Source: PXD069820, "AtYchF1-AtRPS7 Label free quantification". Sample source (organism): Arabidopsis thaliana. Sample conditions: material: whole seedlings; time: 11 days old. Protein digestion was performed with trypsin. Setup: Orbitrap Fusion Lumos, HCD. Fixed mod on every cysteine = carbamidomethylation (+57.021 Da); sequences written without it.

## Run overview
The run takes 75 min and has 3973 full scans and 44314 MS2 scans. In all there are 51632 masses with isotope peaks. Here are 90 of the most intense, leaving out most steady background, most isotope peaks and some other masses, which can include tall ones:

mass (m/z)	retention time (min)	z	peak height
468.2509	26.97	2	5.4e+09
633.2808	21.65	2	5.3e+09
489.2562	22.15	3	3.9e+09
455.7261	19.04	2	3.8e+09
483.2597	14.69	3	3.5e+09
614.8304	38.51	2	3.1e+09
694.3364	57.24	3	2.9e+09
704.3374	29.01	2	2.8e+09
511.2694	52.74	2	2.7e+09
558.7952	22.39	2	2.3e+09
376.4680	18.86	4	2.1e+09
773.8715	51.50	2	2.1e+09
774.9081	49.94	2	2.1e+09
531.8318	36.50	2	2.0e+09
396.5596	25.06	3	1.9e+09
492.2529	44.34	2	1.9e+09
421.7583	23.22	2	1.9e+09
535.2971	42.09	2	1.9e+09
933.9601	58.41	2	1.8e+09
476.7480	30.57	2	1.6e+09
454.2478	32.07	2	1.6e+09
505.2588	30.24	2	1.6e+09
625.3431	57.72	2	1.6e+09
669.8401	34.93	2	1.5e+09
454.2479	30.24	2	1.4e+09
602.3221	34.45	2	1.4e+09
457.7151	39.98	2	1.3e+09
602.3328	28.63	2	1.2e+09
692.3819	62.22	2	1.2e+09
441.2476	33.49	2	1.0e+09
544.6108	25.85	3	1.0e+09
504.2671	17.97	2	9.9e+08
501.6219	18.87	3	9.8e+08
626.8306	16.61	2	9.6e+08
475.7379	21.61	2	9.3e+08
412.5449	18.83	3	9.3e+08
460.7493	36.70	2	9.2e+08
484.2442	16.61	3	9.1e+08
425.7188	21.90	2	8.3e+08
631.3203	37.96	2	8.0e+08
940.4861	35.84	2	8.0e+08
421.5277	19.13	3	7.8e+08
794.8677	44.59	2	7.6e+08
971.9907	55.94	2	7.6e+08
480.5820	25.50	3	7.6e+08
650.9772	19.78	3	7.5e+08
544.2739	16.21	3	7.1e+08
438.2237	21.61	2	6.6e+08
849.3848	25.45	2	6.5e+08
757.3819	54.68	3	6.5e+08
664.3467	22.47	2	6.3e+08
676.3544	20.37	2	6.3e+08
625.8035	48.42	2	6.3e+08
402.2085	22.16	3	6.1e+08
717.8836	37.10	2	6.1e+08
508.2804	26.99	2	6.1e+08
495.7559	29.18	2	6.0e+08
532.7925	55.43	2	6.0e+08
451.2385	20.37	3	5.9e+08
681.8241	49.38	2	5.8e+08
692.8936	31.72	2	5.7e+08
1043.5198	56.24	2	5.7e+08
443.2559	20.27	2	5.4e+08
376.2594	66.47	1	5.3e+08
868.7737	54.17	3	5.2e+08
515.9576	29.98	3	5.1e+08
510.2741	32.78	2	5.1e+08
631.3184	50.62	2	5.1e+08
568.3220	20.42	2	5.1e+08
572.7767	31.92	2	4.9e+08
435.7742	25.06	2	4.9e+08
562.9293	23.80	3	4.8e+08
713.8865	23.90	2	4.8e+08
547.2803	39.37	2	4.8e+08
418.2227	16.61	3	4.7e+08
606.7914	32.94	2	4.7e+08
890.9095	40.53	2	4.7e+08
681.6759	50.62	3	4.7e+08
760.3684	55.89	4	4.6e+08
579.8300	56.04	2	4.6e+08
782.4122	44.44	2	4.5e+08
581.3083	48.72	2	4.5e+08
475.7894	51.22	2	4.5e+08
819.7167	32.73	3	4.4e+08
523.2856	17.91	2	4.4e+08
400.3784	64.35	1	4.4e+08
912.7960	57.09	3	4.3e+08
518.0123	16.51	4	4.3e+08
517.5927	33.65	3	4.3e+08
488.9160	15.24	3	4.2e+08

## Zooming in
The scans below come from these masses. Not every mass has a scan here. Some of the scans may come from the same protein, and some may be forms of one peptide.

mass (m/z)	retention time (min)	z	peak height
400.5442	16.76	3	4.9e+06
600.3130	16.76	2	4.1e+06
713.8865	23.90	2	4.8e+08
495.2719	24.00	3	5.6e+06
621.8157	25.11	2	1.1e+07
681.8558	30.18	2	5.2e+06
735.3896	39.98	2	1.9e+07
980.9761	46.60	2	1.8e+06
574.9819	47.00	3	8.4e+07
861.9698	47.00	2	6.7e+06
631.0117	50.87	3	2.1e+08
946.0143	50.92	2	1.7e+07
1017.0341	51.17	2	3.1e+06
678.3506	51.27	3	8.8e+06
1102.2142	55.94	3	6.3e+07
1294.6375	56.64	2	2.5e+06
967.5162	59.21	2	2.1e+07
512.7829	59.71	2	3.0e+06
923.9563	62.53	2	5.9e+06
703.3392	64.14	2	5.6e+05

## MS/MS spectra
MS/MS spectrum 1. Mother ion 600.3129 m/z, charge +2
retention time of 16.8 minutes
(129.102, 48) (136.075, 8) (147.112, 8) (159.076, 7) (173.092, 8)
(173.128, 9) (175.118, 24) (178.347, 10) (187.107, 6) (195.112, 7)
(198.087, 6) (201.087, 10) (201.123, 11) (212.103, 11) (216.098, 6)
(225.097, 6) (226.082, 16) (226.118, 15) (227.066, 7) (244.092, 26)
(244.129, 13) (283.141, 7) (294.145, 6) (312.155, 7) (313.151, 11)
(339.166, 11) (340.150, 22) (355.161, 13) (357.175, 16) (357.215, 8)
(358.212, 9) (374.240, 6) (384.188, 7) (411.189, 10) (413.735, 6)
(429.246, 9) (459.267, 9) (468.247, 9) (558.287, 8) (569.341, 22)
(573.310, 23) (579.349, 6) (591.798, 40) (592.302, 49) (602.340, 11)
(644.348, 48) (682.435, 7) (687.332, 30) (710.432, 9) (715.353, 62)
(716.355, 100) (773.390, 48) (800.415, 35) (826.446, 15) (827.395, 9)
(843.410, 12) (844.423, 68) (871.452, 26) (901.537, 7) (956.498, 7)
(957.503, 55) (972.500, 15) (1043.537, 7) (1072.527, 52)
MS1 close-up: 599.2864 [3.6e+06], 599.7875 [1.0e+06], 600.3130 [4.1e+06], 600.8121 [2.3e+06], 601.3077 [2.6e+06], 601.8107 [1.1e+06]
Peak labels: 175.12 (y1 +R); 715.35 (y5); 843.41 (y6 +Q); 956.50 (y7 +I); 244.13 (b2 +KD); 357.22 (b3 +I); 226.12 (b2-18); 468.25 (b4-17); 591.80 (precursor-17^2+); 592.30 (precursor-17^2+ isotope)
Ranked matches:
1. KDIQPWQER 0.99
From: Photosystem II CP43 reaction center protein (psbC, P56778)
Apparently also in the isolation window: QDLAEANANVR/2 at m/z 600.80, with 244.09 (b2); 357.18 (b3); 459.27 (y4); 573.31 (y5); 644.35 (y6); 773.39 (y7); 844.42 (y8)

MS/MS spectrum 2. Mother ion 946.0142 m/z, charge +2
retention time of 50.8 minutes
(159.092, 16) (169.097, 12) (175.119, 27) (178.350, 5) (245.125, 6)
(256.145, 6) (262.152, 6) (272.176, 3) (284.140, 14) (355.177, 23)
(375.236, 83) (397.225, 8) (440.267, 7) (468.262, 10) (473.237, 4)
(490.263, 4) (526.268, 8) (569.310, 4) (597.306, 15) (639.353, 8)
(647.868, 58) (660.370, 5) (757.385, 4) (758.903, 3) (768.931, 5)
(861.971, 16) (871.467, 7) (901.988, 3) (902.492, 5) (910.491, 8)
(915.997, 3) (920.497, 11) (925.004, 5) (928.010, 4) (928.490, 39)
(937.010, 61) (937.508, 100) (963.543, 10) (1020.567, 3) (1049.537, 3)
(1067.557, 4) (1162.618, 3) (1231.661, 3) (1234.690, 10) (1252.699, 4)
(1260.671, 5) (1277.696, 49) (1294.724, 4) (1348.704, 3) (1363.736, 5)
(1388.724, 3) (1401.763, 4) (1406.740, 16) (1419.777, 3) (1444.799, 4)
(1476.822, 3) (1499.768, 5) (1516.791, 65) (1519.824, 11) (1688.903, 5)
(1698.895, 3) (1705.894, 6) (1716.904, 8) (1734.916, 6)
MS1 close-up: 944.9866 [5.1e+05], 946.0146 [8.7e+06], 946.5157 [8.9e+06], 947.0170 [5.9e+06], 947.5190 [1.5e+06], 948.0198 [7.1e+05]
Peak labels: 175.12 (y1 +R); 262.15 (y2 +S); 375.24 (y3 +L); 490.26 (y4 +D); 660.37 (y6 +GL); 871.47 (y8 +PN); 928.49 (y9 +G); 1294.72 (y12 +PLR); 647.87 (y12^2+); 768.93 (y14^2+ +LE); 861.97 (y15^2+ +W); 910.49 (y16^2+ +P); 169.10 (b2 +AP); 355.18 (b3 +W); 468.26 (b4 +L); 597.31 (b5 +E); 963.54 (b8 +PLR); 1020.57 (b9 +G); 1231.66 (b11 +PN); 1401.76 (b13 +GL); 1516.79 (b14 +D); 758.90 (b14^2+); 1716.90 (b16 +LS); 245.13 (y2-17); 473.24 (y4-17); 757.39 (y7-17); 1067.56 (y10-17); 1277.70 (y12-17); 639.35 (y12-17^2+); 1406.74 (y13-17); 1519.82 (y14-17); 1705.89 (y15-17); 901.99 (y16-17^2+); 1499.77 (b14-17); 1698.90 (b16-18); 440.27 (a4); 569.31 (a5); 937.01 (precursor-18^2+); 937.51 (precursor-17^2+); 256.15 (internal PW-28); 284.14 (internal PW); 397.23 (internal PWL); 526.27 (internal PWLE); 159.09 (immonium W); 902.49 (y16-17^2+ isotope)
Ranked matches:
1. APWLEPLRGPNGLDLSR 0.99
From: Photosystem II CP43 reaction center protein (psbC, P56778)

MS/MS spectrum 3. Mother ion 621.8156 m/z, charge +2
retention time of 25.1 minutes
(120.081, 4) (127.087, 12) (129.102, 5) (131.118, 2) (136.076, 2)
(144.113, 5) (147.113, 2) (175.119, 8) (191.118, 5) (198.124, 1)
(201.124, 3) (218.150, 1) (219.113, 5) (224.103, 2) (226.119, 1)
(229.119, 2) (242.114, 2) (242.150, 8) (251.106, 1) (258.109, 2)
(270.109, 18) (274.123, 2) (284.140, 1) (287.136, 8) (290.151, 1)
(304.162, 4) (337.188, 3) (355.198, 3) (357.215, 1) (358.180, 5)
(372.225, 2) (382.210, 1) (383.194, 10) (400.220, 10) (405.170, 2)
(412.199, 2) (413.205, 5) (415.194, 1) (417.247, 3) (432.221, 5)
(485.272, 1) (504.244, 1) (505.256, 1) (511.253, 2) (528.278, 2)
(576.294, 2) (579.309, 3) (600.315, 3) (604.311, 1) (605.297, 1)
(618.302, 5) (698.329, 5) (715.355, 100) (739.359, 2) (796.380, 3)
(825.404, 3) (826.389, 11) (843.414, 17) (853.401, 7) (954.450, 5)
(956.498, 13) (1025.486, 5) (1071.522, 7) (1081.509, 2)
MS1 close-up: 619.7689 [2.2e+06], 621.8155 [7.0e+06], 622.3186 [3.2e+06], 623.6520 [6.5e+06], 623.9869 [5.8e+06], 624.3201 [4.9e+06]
Relative to scan 1, the neutral mass is about 43.01 Da heavier. The peaks in common include scan 1's y1, y5, y6 and y7. Moved by the same mass: scan 1's b2 to 287.14, b3 to 400.22.
Peak labels: 175.12 (y1 +R); 304.16 (y2 +E); 432.22 (y3 +Q); 618.30 (y4 +W); 715.36 (y5 +P); 358.18 (y5^2+); 843.41 (y6 +Q); 956.50 (y7 +I); 1071.52 (y8 +D); 287.14 (b2 +(+43.01)-KD); 400.22 (b3 +I); 528.28 (b4 +Q); 415.19 (y3-17); 698.33 (y5-17); 825.40 (y6-18); 826.39 (y6-17); 413.21 (y6-18^2+); 270.11 (b2-17); 382.21 (b3-18); 383.19 (b3-17); 511.25 (b4-17); 144.11 (a1); 372.23 (a3); 198.12 (internal QP-28); 201.12 (internal DI-28); 226.12 (internal QP); 229.12 (internal DI); 242.15 (internal IQ); 258.11 (internal QE); 284.14 (internal PW); 412.20 (internal QPW)
Ranked matches:
1. (+43.01)-KDIQPWQER 0.75
2. K(+43.01)DIQPWQER 0.15
Positional isomers that this scan does not fully resolve.
From: Photosystem II CP43 reaction center protein (psbC, P56778)

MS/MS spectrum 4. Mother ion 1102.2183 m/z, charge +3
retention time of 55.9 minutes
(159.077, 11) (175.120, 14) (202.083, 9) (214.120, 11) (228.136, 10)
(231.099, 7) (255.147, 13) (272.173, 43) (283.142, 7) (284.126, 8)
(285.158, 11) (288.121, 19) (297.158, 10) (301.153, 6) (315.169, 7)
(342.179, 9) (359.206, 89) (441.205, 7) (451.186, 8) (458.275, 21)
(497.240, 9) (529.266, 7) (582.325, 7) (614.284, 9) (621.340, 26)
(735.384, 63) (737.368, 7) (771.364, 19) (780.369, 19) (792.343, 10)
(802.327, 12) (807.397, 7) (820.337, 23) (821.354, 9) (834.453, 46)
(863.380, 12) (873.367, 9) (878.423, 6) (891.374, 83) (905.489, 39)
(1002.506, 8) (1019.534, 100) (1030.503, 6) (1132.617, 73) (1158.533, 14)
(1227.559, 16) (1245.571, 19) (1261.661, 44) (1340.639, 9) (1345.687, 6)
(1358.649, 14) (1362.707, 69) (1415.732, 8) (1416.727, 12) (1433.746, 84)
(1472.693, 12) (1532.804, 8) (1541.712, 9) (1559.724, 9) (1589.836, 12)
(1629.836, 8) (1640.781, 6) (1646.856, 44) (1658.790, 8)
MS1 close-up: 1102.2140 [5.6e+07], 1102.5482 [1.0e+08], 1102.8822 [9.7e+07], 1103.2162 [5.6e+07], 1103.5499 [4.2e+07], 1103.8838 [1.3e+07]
Peak labels: 175.12 (y1 +R); 272.17 (y2 +P); 359.21 (y3 +S); 458.28 (y4 +V); 621.34 (y5 +Y); 735.38 (y6 +N); 834.45 (y7 +V); 905.49 (y8 +A); 1019.53 (y9 +N); 1132.62 (y10 +I); 1261.66 (y11 +E); 1362.71 (y12 +T); 1433.75 (y13 +A); 1532.80 (y14 +V); 1589.84 (y15 +G); 1646.86 (y16 +G); 159.08 (b2 +SA); 288.12 (b3 +E); 451.19 (b4 +Y); 820.34 (b7 +MTH); 891.37 (b8 +A); 1158.53 (b11 +PLG); 1245.57 (b12 +S); 1358.65 (b13 +L); 1472.69 (b14 +N); 1559.72 (b15 +S); 780.37 (b15^2+); 1658.79 (b16 +V); 255.15 (y2-17); 342.18 (y3-17); 1002.51 (y9-17); 1345.69 (y12-17); 1415.73 (y13-18); 1416.73 (y13-17); 1629.84 (y16-17); 802.33 (b7-18); 873.37 (b8-18); 1227.56 (b12-18); 614.28 (b12-18^2+); 1340.64 (b13-18); 1541.71 (b15-18); 771.36 (b15-18^2+); 1640.78 (b16-18); 792.34 (a7); 863.38 (a8); 202.08 (internal NS); 214.12 (internal VN); 228.14 (internal LN); 231.10 (internal TE); 283.14 (internal NSV-18); 285.16 (internal NAV); 297.16 (internal SLN-18); 301.15 (internal NSV); 315.17 (internal SLN); 582.33 (internal PLGSLN)
Ranked matches:
1. SAEYMTHAPLGSLNSVGGVATEINAVNYVSPR 0.99
From: Photosystem II CP43 reaction center protein (psbC, P56778)

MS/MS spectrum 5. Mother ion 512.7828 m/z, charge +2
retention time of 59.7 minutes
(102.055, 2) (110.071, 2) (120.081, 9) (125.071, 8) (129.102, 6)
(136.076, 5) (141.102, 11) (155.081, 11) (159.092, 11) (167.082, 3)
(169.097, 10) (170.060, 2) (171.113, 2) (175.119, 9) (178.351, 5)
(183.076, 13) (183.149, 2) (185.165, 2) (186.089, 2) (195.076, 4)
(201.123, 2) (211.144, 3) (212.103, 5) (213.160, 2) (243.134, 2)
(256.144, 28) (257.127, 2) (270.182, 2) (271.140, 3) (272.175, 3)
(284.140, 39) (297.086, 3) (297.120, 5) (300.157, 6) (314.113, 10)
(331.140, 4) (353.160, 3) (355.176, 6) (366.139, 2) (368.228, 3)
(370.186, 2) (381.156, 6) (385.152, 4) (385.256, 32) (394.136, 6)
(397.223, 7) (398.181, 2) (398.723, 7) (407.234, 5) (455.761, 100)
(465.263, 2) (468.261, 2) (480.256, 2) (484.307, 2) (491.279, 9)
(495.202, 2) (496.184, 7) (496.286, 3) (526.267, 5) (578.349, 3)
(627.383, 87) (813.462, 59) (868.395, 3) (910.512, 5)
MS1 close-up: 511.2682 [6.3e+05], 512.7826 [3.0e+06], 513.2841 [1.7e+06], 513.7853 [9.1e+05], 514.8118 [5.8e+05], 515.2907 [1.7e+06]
Peak labels: 175.12 (y1 +R); 385.26 (y3 +PL); 627.38 (y5 +LE); 813.46 (y6 +W); 407.23 (y6^2+); 910.51 (y7 +P); 455.76 (y7^2+); 212.10 (b2 +(+43.01)-AP); 398.18 (b3 +W); 368.23 (y3-17); 496.29 (y4-18); 398.72 (y6-17^2+); 370.19 (a3); 183.15 (internal PL-28); 211.14 (internal PL); 243.13 (internal LE); 256.14 (internal PW-28); 284.14 (internal PW); 397.22 (internal PWL); 526.27 (internal PWLE); 102.06 (immonium E); 159.09 (immonium W)
Ranked matches:
1. (+43.01)-APWLEPLR 0.85
From: Photosystem II CP43 reaction center protein (psbC, P56778)

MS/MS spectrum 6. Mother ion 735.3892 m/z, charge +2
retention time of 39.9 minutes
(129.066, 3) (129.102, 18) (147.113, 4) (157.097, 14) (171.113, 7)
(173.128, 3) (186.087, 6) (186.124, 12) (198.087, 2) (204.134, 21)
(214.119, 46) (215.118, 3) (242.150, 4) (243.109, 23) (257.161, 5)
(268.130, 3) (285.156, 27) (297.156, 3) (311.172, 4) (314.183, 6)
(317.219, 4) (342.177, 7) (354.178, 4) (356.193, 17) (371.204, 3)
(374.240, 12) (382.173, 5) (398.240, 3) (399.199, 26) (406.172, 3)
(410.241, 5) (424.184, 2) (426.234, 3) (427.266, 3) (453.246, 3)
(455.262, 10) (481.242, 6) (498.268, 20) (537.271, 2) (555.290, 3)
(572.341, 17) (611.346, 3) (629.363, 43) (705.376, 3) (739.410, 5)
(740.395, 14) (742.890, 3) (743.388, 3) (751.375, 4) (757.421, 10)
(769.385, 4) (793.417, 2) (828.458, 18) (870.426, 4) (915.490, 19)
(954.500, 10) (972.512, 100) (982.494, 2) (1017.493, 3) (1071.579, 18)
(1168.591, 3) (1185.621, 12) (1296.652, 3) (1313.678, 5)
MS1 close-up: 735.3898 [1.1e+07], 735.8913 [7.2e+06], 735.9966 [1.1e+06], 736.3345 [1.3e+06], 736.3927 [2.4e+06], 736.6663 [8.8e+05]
Peak labels: 147.11 (y1 +K); 204.13 (y2 +G); 317.22 (y3 +L); 374.24 (y4 +G); 572.34 (y6 +PT); 629.36 (y7 +G); 757.42 (y8 +Q); 828.46 (y9 +A); 915.49 (y10 +S); 972.51 (y11 +G); 1071.58 (y12 +V); 1185.62 (y13 +N); 1313.68 (y15 +GA); 157.10 (b1 +(+43.01)-L); 214.12 (b2 +G); 285.16 (b3 +A); 399.20 (b4 +N); 498.27 (b5 +V); 555.29 (b6 +G); 611.35 (y7-18); 739.41 (y8-18); 740.40 (y8-17); 954.50 (y11-18); 1168.59 (y13-17); 1296.65 (y15-17); 382.17 (b4-17); 481.24 (b5-17); 129.10 (a1); 186.12 (a2); 257.16 (a3); 371.20 (a4); 129.07 (internal GA); 171.11 (internal GL); 186.09 (internal AN); 243.11 (internal GAN); 342.18 (internal GANV); 354.18 (internal AQGP); 426.23 (internal PTGLG)
Ranked matches:
1. (+43.01)-LGANVGSAQGPTGLGK 0.75
From: Photosystem II CP43 reaction center protein (psbC, P56778), if the peptide is right

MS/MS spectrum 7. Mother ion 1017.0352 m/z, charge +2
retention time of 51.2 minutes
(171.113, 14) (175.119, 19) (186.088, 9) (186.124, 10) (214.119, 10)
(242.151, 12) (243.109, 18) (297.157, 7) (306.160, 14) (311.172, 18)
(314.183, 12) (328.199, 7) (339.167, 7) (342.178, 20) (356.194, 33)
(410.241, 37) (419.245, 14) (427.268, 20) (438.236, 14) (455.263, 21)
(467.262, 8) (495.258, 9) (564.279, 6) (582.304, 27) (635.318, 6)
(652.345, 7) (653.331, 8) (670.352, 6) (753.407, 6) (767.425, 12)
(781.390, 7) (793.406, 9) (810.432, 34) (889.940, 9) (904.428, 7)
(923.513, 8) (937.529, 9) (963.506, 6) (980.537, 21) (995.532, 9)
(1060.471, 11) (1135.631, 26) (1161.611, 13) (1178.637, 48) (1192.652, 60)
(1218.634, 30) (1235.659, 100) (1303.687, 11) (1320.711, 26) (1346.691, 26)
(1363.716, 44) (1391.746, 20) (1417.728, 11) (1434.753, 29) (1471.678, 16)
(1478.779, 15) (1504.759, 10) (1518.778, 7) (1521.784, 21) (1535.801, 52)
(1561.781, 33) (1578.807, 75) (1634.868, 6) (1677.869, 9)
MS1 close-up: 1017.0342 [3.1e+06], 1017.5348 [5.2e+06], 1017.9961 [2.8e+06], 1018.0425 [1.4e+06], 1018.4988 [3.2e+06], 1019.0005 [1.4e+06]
Peak labels: 175.12 (y1 +R); 306.16 (y2 +M); 419.25 (y3 +L); 582.30 (y4 +Y); 753.41 (y5 +K(+43.01)); 810.43 (y6 +G); 923.51 (y7 +L); 980.54 (y8 +G); 1178.64 (y10 +PT); 1235.66 (y11 +G); 1363.72 (y12 +Q); 1434.75 (y13 +A); 1521.78 (y14 +S); 1578.81 (y15 +G); 1677.87 (y16 +V); 171.11 (b2 +LG); 242.15 (b3 +A); 356.19 (b4 +N); 455.26 (b5 +V); 670.35 (b8 +GSA); 793.41 (y6-17); 963.51 (y8-17); 1161.61 (y10-17); 1218.63 (y11-17); 1346.69 (y12-17); 1417.73 (y13-17); 1504.76 (y14-17); 1561.78 (y15-17); 339.17 (b4-17); 438.24 (b5-17); 495.26 (b6-17); 652.35 (b8-18); 653.33 (b8-17); 781.39 (b9-17); 328.20 (a4); 427.27 (a5); 186.09 (internal AN); 186.12 (internal NV-28); 214.12 (internal NV); 243.11 (internal GAN); 342.18 (internal GANV)
Ranked matches:
1. LGANVGSAQGPTGLGK(+43.01)YLMR 0.90
From: Photosystem II CP43 reaction center protein (psbC, P56778)

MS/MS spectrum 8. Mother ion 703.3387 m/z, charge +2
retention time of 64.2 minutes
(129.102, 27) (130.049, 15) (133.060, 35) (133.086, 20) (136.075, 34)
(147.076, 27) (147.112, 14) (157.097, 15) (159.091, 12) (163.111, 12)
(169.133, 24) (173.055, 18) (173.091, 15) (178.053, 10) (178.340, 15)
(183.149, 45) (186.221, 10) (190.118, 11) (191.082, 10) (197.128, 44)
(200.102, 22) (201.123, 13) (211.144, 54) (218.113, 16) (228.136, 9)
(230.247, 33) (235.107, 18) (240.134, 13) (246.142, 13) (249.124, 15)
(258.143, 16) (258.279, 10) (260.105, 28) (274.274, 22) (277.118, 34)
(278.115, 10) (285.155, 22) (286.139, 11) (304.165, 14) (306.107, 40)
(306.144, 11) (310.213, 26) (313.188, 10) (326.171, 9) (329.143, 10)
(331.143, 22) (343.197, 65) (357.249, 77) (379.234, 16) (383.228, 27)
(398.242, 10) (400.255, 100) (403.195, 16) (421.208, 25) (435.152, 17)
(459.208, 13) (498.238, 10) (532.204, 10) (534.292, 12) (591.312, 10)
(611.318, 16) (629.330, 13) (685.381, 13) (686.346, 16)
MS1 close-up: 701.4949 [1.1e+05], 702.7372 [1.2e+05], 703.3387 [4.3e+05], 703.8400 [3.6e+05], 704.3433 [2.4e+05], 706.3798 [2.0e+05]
Peak labels: 133.06 (y1 +N); 246.14 (y2 +L); 343.20 (y3 +P); 306.11 (b2 +(+43.01)-DF); 435.15 (b3 +E); 532.20 (b4 +P); 228.14 (y2-18); 326.17 (y3-17); 278.12 (a2)
Ranked matches:
1. (+43.01)-DFEPVLSMTPLN 0.40
From: Photosystem II CP43 reaction center protein (psbC, P56778), if the peptide is right

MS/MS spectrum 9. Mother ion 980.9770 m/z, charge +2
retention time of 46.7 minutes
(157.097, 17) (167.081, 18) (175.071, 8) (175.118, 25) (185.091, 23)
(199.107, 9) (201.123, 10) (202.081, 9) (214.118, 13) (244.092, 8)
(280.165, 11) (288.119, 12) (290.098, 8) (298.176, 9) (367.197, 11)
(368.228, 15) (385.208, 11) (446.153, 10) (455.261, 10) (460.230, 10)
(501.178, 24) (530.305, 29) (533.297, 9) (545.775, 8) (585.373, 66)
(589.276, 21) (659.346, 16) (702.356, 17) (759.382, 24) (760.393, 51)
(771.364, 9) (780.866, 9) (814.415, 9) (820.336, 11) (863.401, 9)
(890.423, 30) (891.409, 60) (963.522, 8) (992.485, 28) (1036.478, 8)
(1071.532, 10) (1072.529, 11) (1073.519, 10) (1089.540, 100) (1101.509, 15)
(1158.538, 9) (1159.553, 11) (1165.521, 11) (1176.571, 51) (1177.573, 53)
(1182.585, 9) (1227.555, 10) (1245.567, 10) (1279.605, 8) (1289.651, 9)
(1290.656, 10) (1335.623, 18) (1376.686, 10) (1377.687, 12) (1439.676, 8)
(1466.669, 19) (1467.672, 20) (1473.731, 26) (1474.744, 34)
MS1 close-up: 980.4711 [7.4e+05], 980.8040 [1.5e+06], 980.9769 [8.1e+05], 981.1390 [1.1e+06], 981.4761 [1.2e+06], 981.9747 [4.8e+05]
Against scan 4, this peptide measures about 1343.69 Da lighter. Recurring here: that scan's b3, b7, b11 and b12.
Peak labels: 288.12 (b3 +SAE); 820.34 (b7); 1101.51 (b10 +APL); 1158.54 (b11 +G); 1245.57 (b12 +S); 1227.56 (b12-18); 771.36 (b15-18^2+); 1073.52 (a10)
Ranked matches:
1. SAEYMTHAPLGSLNSVGGVA 0.60
From: Photosystem II CP43 reaction center protein (psbC, P56778), if the peptide is right

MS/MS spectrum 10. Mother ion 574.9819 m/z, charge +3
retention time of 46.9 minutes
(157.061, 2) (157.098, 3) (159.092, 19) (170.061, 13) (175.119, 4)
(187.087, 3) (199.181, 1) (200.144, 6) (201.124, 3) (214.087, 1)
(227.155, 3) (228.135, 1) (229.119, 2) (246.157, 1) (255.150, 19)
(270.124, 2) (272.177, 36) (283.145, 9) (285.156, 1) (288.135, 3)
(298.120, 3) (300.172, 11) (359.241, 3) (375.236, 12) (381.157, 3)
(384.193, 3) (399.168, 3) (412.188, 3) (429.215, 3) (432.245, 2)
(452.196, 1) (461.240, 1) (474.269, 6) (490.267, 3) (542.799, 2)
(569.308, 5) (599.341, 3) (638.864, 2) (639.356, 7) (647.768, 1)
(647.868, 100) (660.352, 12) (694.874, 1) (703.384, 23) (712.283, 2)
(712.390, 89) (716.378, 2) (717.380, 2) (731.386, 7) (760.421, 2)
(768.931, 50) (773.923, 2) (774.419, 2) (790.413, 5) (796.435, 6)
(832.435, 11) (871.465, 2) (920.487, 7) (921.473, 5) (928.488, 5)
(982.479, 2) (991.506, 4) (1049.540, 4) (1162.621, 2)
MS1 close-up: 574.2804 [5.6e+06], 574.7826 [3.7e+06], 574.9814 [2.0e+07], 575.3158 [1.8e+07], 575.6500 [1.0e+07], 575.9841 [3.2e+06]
Compared with scan 2, this peptide measures about 168.09 Da lighter. Recurring here: that scan's y1, y3, y4, y8, y9, y12^2+ and y14^2+. Moved by the same mass: that scan's b4 to 300.17 (b2 here), b5 to 429.22 (b3 here).
Peak labels: 175.12 (y1 +R); 375.24 (y3 +LS); 490.27 (y4 +D); 774.42 (y7 +NGL); 871.47 (y8 +P); 928.49 (y9 +G); 542.80 (y10^2+ +R); 599.34 (y11^2+ +L); 647.87 (y12^2+ +P); 432.25 (y12^3+); 712.39 (y13^2+ +E); 768.93 (y14^2+ +L); 300.17 (b2 +WL); 429.22 (b3 +E); 639.36 (b5 +PL); 638.86 (y12-18^2+); 703.38 (y13-18^2+); 760.42 (y14-17^2+); 272.18 (a2); 569.31 (precursor-17^3+); 201.12 (internal LS); 229.12 (internal LD); 285.16 (internal NGL); 159.09 (immonium W)
Ranked matches:
1. WLEPLRGPNGLDLSR 0.99
From: Photosystem II CP43 reaction center protein (psbC, P56778)

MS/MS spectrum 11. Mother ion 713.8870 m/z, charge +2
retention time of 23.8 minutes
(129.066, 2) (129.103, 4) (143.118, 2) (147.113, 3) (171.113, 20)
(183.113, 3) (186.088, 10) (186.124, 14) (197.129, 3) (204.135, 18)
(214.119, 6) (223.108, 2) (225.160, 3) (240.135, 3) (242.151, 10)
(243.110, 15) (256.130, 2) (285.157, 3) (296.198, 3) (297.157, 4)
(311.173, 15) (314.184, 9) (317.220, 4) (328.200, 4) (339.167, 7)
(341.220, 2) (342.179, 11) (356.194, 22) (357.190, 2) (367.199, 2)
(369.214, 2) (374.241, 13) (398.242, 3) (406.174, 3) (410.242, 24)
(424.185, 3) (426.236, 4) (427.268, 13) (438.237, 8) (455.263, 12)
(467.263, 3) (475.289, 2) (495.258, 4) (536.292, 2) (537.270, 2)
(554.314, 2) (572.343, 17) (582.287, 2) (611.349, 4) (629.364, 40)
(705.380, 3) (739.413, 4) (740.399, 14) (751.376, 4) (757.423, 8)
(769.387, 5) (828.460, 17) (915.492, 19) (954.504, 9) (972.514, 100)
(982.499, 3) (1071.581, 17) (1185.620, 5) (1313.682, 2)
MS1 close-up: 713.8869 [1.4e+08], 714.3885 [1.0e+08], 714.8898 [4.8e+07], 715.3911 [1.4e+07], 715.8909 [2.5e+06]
Compared with scan 7, the neutral mass is about 606.30 Da lighter. The peaks in common include scan 7's b2, b3, b4 and b5. Moved by the same mass: scan 7's y5 to 147.11 (y1 here), y6 to 204.14 (y2 here), y7 to 317.22 (y3 here), y8 to 374.24 (y4 here), y10 to 572.34 (y6 here).
Peak labels: 147.11 (y1 +K); 204.14 (y2 +G); 317.22 (y3 +L); 374.24 (y4 +G); 475.29 (y5 +T); 572.34 (y6 +P); 629.36 (y7 +G); 757.42 (y8 +Q); 828.46 (y9 +A); 915.49 (y10 +S); 972.51 (y11 +G); 1071.58 (y12 +V); 536.29 (y12^2+); 1185.62 (y13 +N); 1313.68 (y15 +GA); 171.11 (b2 +LG); 242.15 (b3 +A); 356.19 (b4 +N); 455.26 (b5 +V); 129.10 (y1-18); 186.12 (y2-18); 611.35 (y7-18); 739.41 (y8-18); 740.40 (y8-17); 954.50 (y11-18); 339.17 (b4-17); 438.24 (b5-17); 495.26 (b6-17); 582.29 (b7-17); 143.12 (a2); 328.20 (a4); 427.27 (a5); 705.38 (precursor-17^2+); 129.07 (internal GA); 186.09 (internal AN); 214.12 (internal NV); 243.11 (internal GAN); 256.13 (internal GPT); 285.16 (internal ANV); 342.18 (internal GANV); 369.21 (internal PTGL); 426.24 (internal PTGLG)
Ranked matches:
1. LGANVGSAQGPTGLGK 0.99
From: Photosystem II CP43 reaction center protein (psbC, P56778)

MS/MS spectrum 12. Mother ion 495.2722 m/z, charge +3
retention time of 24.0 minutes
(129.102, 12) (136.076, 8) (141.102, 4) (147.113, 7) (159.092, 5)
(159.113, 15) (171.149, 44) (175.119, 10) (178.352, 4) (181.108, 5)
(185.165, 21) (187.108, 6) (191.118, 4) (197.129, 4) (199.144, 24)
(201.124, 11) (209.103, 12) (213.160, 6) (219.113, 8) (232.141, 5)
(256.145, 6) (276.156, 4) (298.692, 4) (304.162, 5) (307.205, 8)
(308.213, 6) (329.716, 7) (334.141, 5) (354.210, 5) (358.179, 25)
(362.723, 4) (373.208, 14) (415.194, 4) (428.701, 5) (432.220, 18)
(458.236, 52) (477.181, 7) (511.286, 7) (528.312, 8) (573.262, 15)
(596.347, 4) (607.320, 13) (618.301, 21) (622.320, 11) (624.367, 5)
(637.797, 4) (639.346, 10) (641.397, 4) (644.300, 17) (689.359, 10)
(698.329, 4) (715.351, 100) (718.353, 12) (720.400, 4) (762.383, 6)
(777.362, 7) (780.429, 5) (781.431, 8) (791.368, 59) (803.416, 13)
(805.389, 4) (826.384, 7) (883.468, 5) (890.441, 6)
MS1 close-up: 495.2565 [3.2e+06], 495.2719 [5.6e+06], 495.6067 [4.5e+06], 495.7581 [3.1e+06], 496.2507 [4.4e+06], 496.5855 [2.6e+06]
Peak labels: 175.12 (y1 +R); 304.16 (y2 +E); 432.22 (y3 +Q); 618.30 (y4 +W); 715.35 (y5 +P); 358.18 (y5^2+); 528.31 (b4); 641.40 (b5 +I); 415.19 (y3-17); 698.33 (y5-17); 826.38 (y6-17); 511.29 (b4-17); 256.15 (b4-17^2+); 624.37 (b5-17); 129.10 (a1); 159.09 (immonium W)
Ranked matches:
1. (+43.01)-LKKDIQPWQER 0.30
2. LKK(+43.01)DIQPWQER 0.30
3. LK(+43.01)KDIQPWQER 0.25
Positional isomers that this scan does not fully resolve.
From: Photosystem II CP43 reaction center protein (psbC, P56778)

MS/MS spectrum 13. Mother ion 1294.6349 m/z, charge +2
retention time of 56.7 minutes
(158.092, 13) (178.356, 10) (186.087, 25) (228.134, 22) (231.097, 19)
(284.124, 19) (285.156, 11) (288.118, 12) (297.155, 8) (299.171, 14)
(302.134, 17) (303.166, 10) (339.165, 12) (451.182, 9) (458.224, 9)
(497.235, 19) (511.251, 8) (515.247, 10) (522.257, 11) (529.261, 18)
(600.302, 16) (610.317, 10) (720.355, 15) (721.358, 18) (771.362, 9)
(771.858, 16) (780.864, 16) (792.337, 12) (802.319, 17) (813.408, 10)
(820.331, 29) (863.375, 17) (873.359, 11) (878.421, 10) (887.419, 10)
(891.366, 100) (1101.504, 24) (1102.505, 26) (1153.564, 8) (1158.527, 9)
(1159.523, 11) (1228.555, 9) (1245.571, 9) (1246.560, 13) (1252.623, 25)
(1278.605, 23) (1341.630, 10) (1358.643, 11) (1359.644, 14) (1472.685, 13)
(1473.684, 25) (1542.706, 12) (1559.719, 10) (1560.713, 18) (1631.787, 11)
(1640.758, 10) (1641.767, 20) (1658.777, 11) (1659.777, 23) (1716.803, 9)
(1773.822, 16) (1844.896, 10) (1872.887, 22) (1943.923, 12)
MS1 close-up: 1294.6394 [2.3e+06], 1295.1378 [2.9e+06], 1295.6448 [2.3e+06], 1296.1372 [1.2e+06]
Compared with scan 4, the neutral mass is about 716.38 Da lighter. Recurring here: scan 4's b4, b7, b8, b11, b13, b14, b15 and b16.
Peak labels: 303.17 (y3 +NAV); 288.12 (b3 +SAE); 451.18 (b4 +Y); 820.33 (b7 +MTH); 891.37 (b8 +A); 1101.50 (b10 +PL); 1158.53 (b11 +G); 1358.64 (b13 +SL); 1472.69 (b14 +N); 1559.72 (b15 +S); 1658.78 (b16 +V); 285.16 (y3-18); 802.32 (b7-18); 873.36 (b8-18); 1542.71 (b15-17); 771.36 (b15-18^2+); 1640.76 (b16-18); 1641.77 (b16-17); 792.34 (a7); 863.38 (a8); 228.13 (internal GVA); 284.12 (internal ATE-18); 299.17 (internal INA); 302.13 (internal ATE); 458.22 (internal TEIN); 771.86 (b15-18^2+ isotope); 1102.51 (b10 isotope); 1159.52 (b11 isotope); 1359.64 (b13 isotope); 1560.71 (b15 isotope)
Ranked matches:
1. SAEYMTHAPLGSLNSVGGVATEINAV 0.90
From: Photosystem II CP43 reaction center protein (psbC, P56778)

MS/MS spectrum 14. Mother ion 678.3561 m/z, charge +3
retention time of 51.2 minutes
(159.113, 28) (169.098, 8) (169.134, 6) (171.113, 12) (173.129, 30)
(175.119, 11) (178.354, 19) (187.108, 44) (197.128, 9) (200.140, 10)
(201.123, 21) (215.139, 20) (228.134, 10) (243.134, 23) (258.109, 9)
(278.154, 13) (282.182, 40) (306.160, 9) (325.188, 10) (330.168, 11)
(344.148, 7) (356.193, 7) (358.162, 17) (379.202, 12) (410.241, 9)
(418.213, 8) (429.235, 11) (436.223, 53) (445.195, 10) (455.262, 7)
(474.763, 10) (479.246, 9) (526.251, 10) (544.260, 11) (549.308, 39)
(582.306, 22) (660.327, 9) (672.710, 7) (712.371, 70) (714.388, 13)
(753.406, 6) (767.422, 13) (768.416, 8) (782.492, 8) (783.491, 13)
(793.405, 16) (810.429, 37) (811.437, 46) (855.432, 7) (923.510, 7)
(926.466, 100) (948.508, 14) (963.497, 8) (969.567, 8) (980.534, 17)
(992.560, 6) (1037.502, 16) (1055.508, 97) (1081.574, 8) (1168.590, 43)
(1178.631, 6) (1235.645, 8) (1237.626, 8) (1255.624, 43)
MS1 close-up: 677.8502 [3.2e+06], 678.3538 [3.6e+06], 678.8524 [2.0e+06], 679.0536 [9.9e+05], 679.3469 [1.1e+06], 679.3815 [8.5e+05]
Same neutral mass as scan 7, in a different charge state and at about the same time. Recurring here: scan 7's y2, y4, y5, y6, y7, y8, y10 and y11.
Peak labels: 175.12 (y1 +R); 306.16 (y2 +M); 582.31 (y4 +YL); 753.41 (y5 +K(+43.01)); 810.43 (y6 +G); 923.51 (y7 +L); 980.53 (y8 +G); 1081.57 (y9 +T); 1178.63 (y10 +P); 1235.65 (y11 +G); 171.11 (b2 +LG); 356.19 (b4 +AN); 455.26 (b5 +V); 855.43 (b10); 793.41 (y6-17)
Ranked matches:
1. LGANVGSAQGPTGLGK(+43.01)YLMR 0.90
From: Photosystem II CP43 reaction center protein (psbC, P56778)

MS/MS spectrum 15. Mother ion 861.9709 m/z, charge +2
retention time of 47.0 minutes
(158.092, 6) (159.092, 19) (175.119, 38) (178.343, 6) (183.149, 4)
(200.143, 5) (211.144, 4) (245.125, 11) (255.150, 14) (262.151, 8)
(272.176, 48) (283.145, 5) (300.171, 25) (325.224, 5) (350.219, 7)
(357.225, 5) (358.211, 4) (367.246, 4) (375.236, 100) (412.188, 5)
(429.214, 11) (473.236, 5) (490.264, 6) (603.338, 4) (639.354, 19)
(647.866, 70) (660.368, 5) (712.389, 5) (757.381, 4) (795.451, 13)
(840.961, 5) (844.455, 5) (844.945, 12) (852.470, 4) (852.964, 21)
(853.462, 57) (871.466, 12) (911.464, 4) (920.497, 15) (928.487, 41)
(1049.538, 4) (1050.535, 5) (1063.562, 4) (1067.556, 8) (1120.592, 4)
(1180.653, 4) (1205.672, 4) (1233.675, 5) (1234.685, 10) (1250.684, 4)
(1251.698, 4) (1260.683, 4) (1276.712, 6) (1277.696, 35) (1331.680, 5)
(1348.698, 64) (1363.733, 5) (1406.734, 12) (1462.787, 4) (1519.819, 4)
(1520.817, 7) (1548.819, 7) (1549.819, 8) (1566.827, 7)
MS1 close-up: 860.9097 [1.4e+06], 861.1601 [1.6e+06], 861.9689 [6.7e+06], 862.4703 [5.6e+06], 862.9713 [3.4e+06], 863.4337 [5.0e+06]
The same neutral mass as scan 10, at another charge and at about the same time. Shared peaks include that scan's b5, y1, y3, y4, y8, y9, y12^2+ and y13^2+.
Peak labels: 175.12 (y1 +R); 262.15 (y2 +S); 375.24 (y3 +L); 490.26 (y4 +D); 660.37 (y6 +GL); 871.47 (y8 +PN); 928.49 (y9 +G); 647.87 (y12^2+ +PLR); 712.39 (y13^2+ +E); 300.17 (b2 +WL); 429.21 (b3 +E); 639.35 (b5 +PL); 795.45 (b6 +R); 852.47 (b7 +G); 1063.56 (b9 +PN); 1120.59 (b10 +G); 1233.68 (b11 +L); 1348.70 (b12 +D); 1548.82 (b14 +LS); 158.09 (y1-17); 245.13 (y2-17); 357.23 (y3-18); 358.21 (y3-17); 473.24 (y4-17); 757.38 (y7-17); 911.46 (y9-17); 1067.56 (y10-17); 1180.65 (y11-17); 1276.71 (y12-18); 1277.70 (y12-17); 1406.73 (y13-17); 1519.82 (y14-17); 1331.68 (b12-17); 272.18 (a2); 1520.82 (a14); 852.96 (precursor-18^2+); 853.46 (precursor-17^2+); 183.15 (internal PL-28); 211.14 (internal PL); 367.25 (internal PLR); 159.09 (immonium W); 1549.82 (b14 isotope)
Ranked matches:
1. WLEPLRGPNGLDLSR 0.99
From: Photosystem II CP43 reaction center protein (psbC, P56778)

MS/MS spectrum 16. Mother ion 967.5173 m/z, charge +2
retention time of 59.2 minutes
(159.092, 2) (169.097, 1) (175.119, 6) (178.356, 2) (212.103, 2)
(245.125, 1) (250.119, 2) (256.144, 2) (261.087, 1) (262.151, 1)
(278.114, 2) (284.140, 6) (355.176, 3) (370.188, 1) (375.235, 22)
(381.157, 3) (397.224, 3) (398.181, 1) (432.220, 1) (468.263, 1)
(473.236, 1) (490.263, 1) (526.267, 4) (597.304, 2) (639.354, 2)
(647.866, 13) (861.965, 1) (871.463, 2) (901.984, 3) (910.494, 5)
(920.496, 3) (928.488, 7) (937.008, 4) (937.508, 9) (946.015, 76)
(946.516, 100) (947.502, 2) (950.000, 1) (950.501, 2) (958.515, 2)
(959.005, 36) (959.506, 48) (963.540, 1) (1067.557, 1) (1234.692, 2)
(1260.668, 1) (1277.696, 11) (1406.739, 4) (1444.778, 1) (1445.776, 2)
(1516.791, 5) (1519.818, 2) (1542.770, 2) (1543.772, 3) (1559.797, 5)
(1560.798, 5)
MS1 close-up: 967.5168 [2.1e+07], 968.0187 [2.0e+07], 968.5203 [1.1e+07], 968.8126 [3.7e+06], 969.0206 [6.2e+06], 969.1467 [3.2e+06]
Relative to scan 2, this peptide measures about 43.01 Da heavier. Shared peaks include scan 2's y2, y3, y4, y8, y9, y12^2+, y15^2+ and y16^2+. Shifted by that mass: that scan's b2 to 212.10, b3 to 398.18, b13 to 1444.78, b14 to 1559.80.
Peak labels: 175.12 (y1 +R); 262.15 (y2 +S); 375.24 (y3 +L); 490.26 (y4 +D); 871.46 (y8); 928.49 (y9 +G); 647.87 (y12^2+ +PLR); 861.97 (y15^2+ +WLE); 910.49 (y16^2+ +P); 212.10 (b2 +(+43.01)-AP); 398.18 (b3 +W); 1444.78 (b13); 1559.80 (b14 +D); 245.13 (y2-17); 473.24 (y4-17); 1067.56 (y10-17); 1277.70 (y12-17); 639.35 (y12-17^2+); 1406.74 (y13-17); 1519.82 (y14-17); 901.98 (y16-17^2+); 1542.77 (b14-17); 370.19 (a3); 958.52 (precursor-18^2+); 959.01 (precursor-17^2+); 397.22 (internal PWL); 526.27 (internal PWLE); 159.09 (immonium W); 959.51 (precursor-17^2+ isotope); 1445.78 (b13 isotope); 1543.77 (b14-17 isotope); 1560.80 (b14 isotope)
Ranked matches:
1. (+43.01)-APWLEPLRGPNGLDLSR 0.85
From: Photosystem II CP43 reaction center protein (psbC, P56778)

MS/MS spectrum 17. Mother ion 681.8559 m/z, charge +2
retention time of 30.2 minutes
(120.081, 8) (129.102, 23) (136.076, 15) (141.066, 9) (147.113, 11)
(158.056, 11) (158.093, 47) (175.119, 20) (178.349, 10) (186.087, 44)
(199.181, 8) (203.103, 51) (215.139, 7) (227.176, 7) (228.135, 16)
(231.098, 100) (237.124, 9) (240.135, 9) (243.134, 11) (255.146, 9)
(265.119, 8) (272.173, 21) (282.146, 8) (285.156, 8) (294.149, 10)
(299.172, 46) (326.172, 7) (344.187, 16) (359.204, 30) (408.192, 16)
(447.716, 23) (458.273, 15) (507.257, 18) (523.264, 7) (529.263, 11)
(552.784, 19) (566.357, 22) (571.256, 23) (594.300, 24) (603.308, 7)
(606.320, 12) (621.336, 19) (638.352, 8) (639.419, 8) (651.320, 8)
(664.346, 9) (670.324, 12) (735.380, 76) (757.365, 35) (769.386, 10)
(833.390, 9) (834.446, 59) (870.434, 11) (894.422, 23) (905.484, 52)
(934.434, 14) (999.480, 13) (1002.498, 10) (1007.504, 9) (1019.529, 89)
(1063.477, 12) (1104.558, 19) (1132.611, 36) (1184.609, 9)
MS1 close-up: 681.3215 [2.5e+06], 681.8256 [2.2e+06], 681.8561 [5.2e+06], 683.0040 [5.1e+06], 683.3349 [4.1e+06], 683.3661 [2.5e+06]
Relative to scan 4, this peptide measures about 1941.94 Da lighter. Shared peaks include that scan's y3, y4, y5, y6, y7, y8, y9 and y10.
Peak labels: 175.12 (y1 +R); 272.17 (y2 +P); 359.20 (y3 +S); 458.27 (y4 +V); 621.34 (y5 +Y); 735.38 (y6 +N); 834.45 (y7 +V); 905.48 (y8 +A); 1019.53 (y9 +N); 1132.61 (y10 +I); 231.10 (b2 +TE); 529.26 (b5 +INA); 158.09 (y1-17); 255.15 (y2-17); 1002.50 (y9-17); 326.17 (b3-18); 203.10 (a2); 186.09 (internal NA); 215.14 (internal EI-28); 228.14 (internal IN); 243.13 (internal EI); 285.16 (internal NAV); 299.17 (internal INA); 136.08 (immonium Y)
Ranked matches:
1. TEINAVNYVSPR 0.99
From: Photosystem II CP43 reaction center protein (psbC, P56778)

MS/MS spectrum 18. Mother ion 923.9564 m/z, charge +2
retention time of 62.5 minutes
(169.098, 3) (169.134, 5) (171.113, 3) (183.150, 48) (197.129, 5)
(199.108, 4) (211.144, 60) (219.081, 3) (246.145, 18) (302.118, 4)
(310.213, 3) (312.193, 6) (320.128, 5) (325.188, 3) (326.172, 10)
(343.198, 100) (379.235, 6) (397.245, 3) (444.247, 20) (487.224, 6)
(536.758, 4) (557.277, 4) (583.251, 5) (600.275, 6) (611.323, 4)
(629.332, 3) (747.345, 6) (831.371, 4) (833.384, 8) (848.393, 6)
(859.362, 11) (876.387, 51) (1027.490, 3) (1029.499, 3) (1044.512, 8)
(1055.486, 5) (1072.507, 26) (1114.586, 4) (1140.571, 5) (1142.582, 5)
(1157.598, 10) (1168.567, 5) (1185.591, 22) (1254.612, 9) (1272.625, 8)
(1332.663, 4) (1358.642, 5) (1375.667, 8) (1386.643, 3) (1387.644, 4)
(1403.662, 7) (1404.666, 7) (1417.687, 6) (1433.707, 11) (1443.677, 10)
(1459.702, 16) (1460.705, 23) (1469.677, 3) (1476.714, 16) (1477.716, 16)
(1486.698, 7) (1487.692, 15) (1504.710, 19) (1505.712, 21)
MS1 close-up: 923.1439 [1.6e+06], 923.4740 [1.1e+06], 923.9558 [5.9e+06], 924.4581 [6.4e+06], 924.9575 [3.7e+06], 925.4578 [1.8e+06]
Peak labels: 246.15 (y2 +LN); 343.20 (y3 +P); 444.25 (y4 +T); 600.28 (b5); 747.35 (b6 +F); 876.39 (b7 +E); 487.22 (b8^2+ +P); 1072.51 (b9 +V); 536.76 (b9^2+); 1185.59 (b10 +L); 1272.63 (b11 +S); 1403.66 (b12 +M); 1504.71 (b13 +T); 325.19 (y3-18); 326.17 (y3-17); 557.28 (y5-18); 583.25 (b5-17); 859.36 (b7-17); 1055.49 (b9-17); 1168.57 (b10-17); 1254.61 (b11-18); 1386.64 (b12-17); 1486.70 (b13-18); 1487.69 (b13-17); 848.39 (a7); 1044.51 (a9); 1157.60 (a10); 1375.67 (a12); 1476.71 (a13); 169.13 (internal PV-28); 171.11 (internal TP-28); 183.15 (internal PL-28); 197.13 (internal PV); 199.11 (internal TP); 211.14 (internal PL); 219.08 (internal SM); 302.12 (internal SMT-18); 310.21 (internal PVL); 312.19 (internal TPL); 320.13 (internal SMT); 397.25 (internal PVLS); 629.33 (internal PVLSMT); 1387.64 (b12-17 isotope); 1404.67 (b12 isotope); 1477.72 (a13 isotope); 1505.71 (b13 isotope)
Ranked matches:
1. (+43.01)-GIDRDFEPVLSMTPLN 0.35
From: Photosystem II CP43 reaction center protein (psbC, P56778), if the peptide is right

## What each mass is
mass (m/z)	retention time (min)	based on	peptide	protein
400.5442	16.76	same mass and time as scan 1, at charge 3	KDIQPWQER	psbC
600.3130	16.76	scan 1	KDIQPWQER	psbC
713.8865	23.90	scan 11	LGANVGSAQGPTGLGK	psbC
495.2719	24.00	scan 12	(+43.01)-LKKDIQPWQER (site uncertain)	psbC
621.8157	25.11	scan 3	(+43.01)-KDIQPWQER (site uncertain)	psbC
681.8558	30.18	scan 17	TEINAVNYVSPR	psbC
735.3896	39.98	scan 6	(+43.01)-LGANVGSAQGPTGLGK (uncertain)	psbC, if the peptide is right
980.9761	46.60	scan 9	SAEYMTHAPLGSLNSVGGVA (uncertain)	psbC, if the peptide is right
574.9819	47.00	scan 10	WLEPLRGPNGLDLSR	psbC
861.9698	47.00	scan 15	WLEPLRGPNGLDLSR	psbC
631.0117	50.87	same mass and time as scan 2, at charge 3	APWLEPLRGPNGLDLSR	psbC
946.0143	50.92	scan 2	APWLEPLRGPNGLDLSR	psbC
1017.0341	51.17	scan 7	LGANVGSAQGPTGLGK(+43.01)YLMR	psbC
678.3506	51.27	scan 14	LGANVGSAQGPTGLGK(+43.01)YLMR	psbC
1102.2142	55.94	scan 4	SAEYMTHAPLGSLNSVGGVATEINAVNYVSPR	psbC
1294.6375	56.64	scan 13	SAEYMTHAPLGSLNSVGGVATEINAV	psbC
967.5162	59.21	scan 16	(+43.01)-APWLEPLRGPNGLDLSR	psbC
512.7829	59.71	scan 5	(+43.01)-APWLEPLR	psbC
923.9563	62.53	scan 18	(+43.01)-GIDRDFEPVLSMTPLN (only a guess)	psbC, if the peptide is right
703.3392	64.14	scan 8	(+43.01)-DFEPVLSMTPLN (only a guess)	psbC, if the peptide is right

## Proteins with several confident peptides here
- Scans 1, 2, 3, 4, 5, 7, 10, 11, 12, 13, 14, 15, 16 and 17: 10 peptides of Photosystem II CP43 reaction center protein (psbC, P56778). These scans cover residues 324-343, 363-390 and 392-423 of its 473 residues. Scans 6, 8, 9 and 18 may belong here too.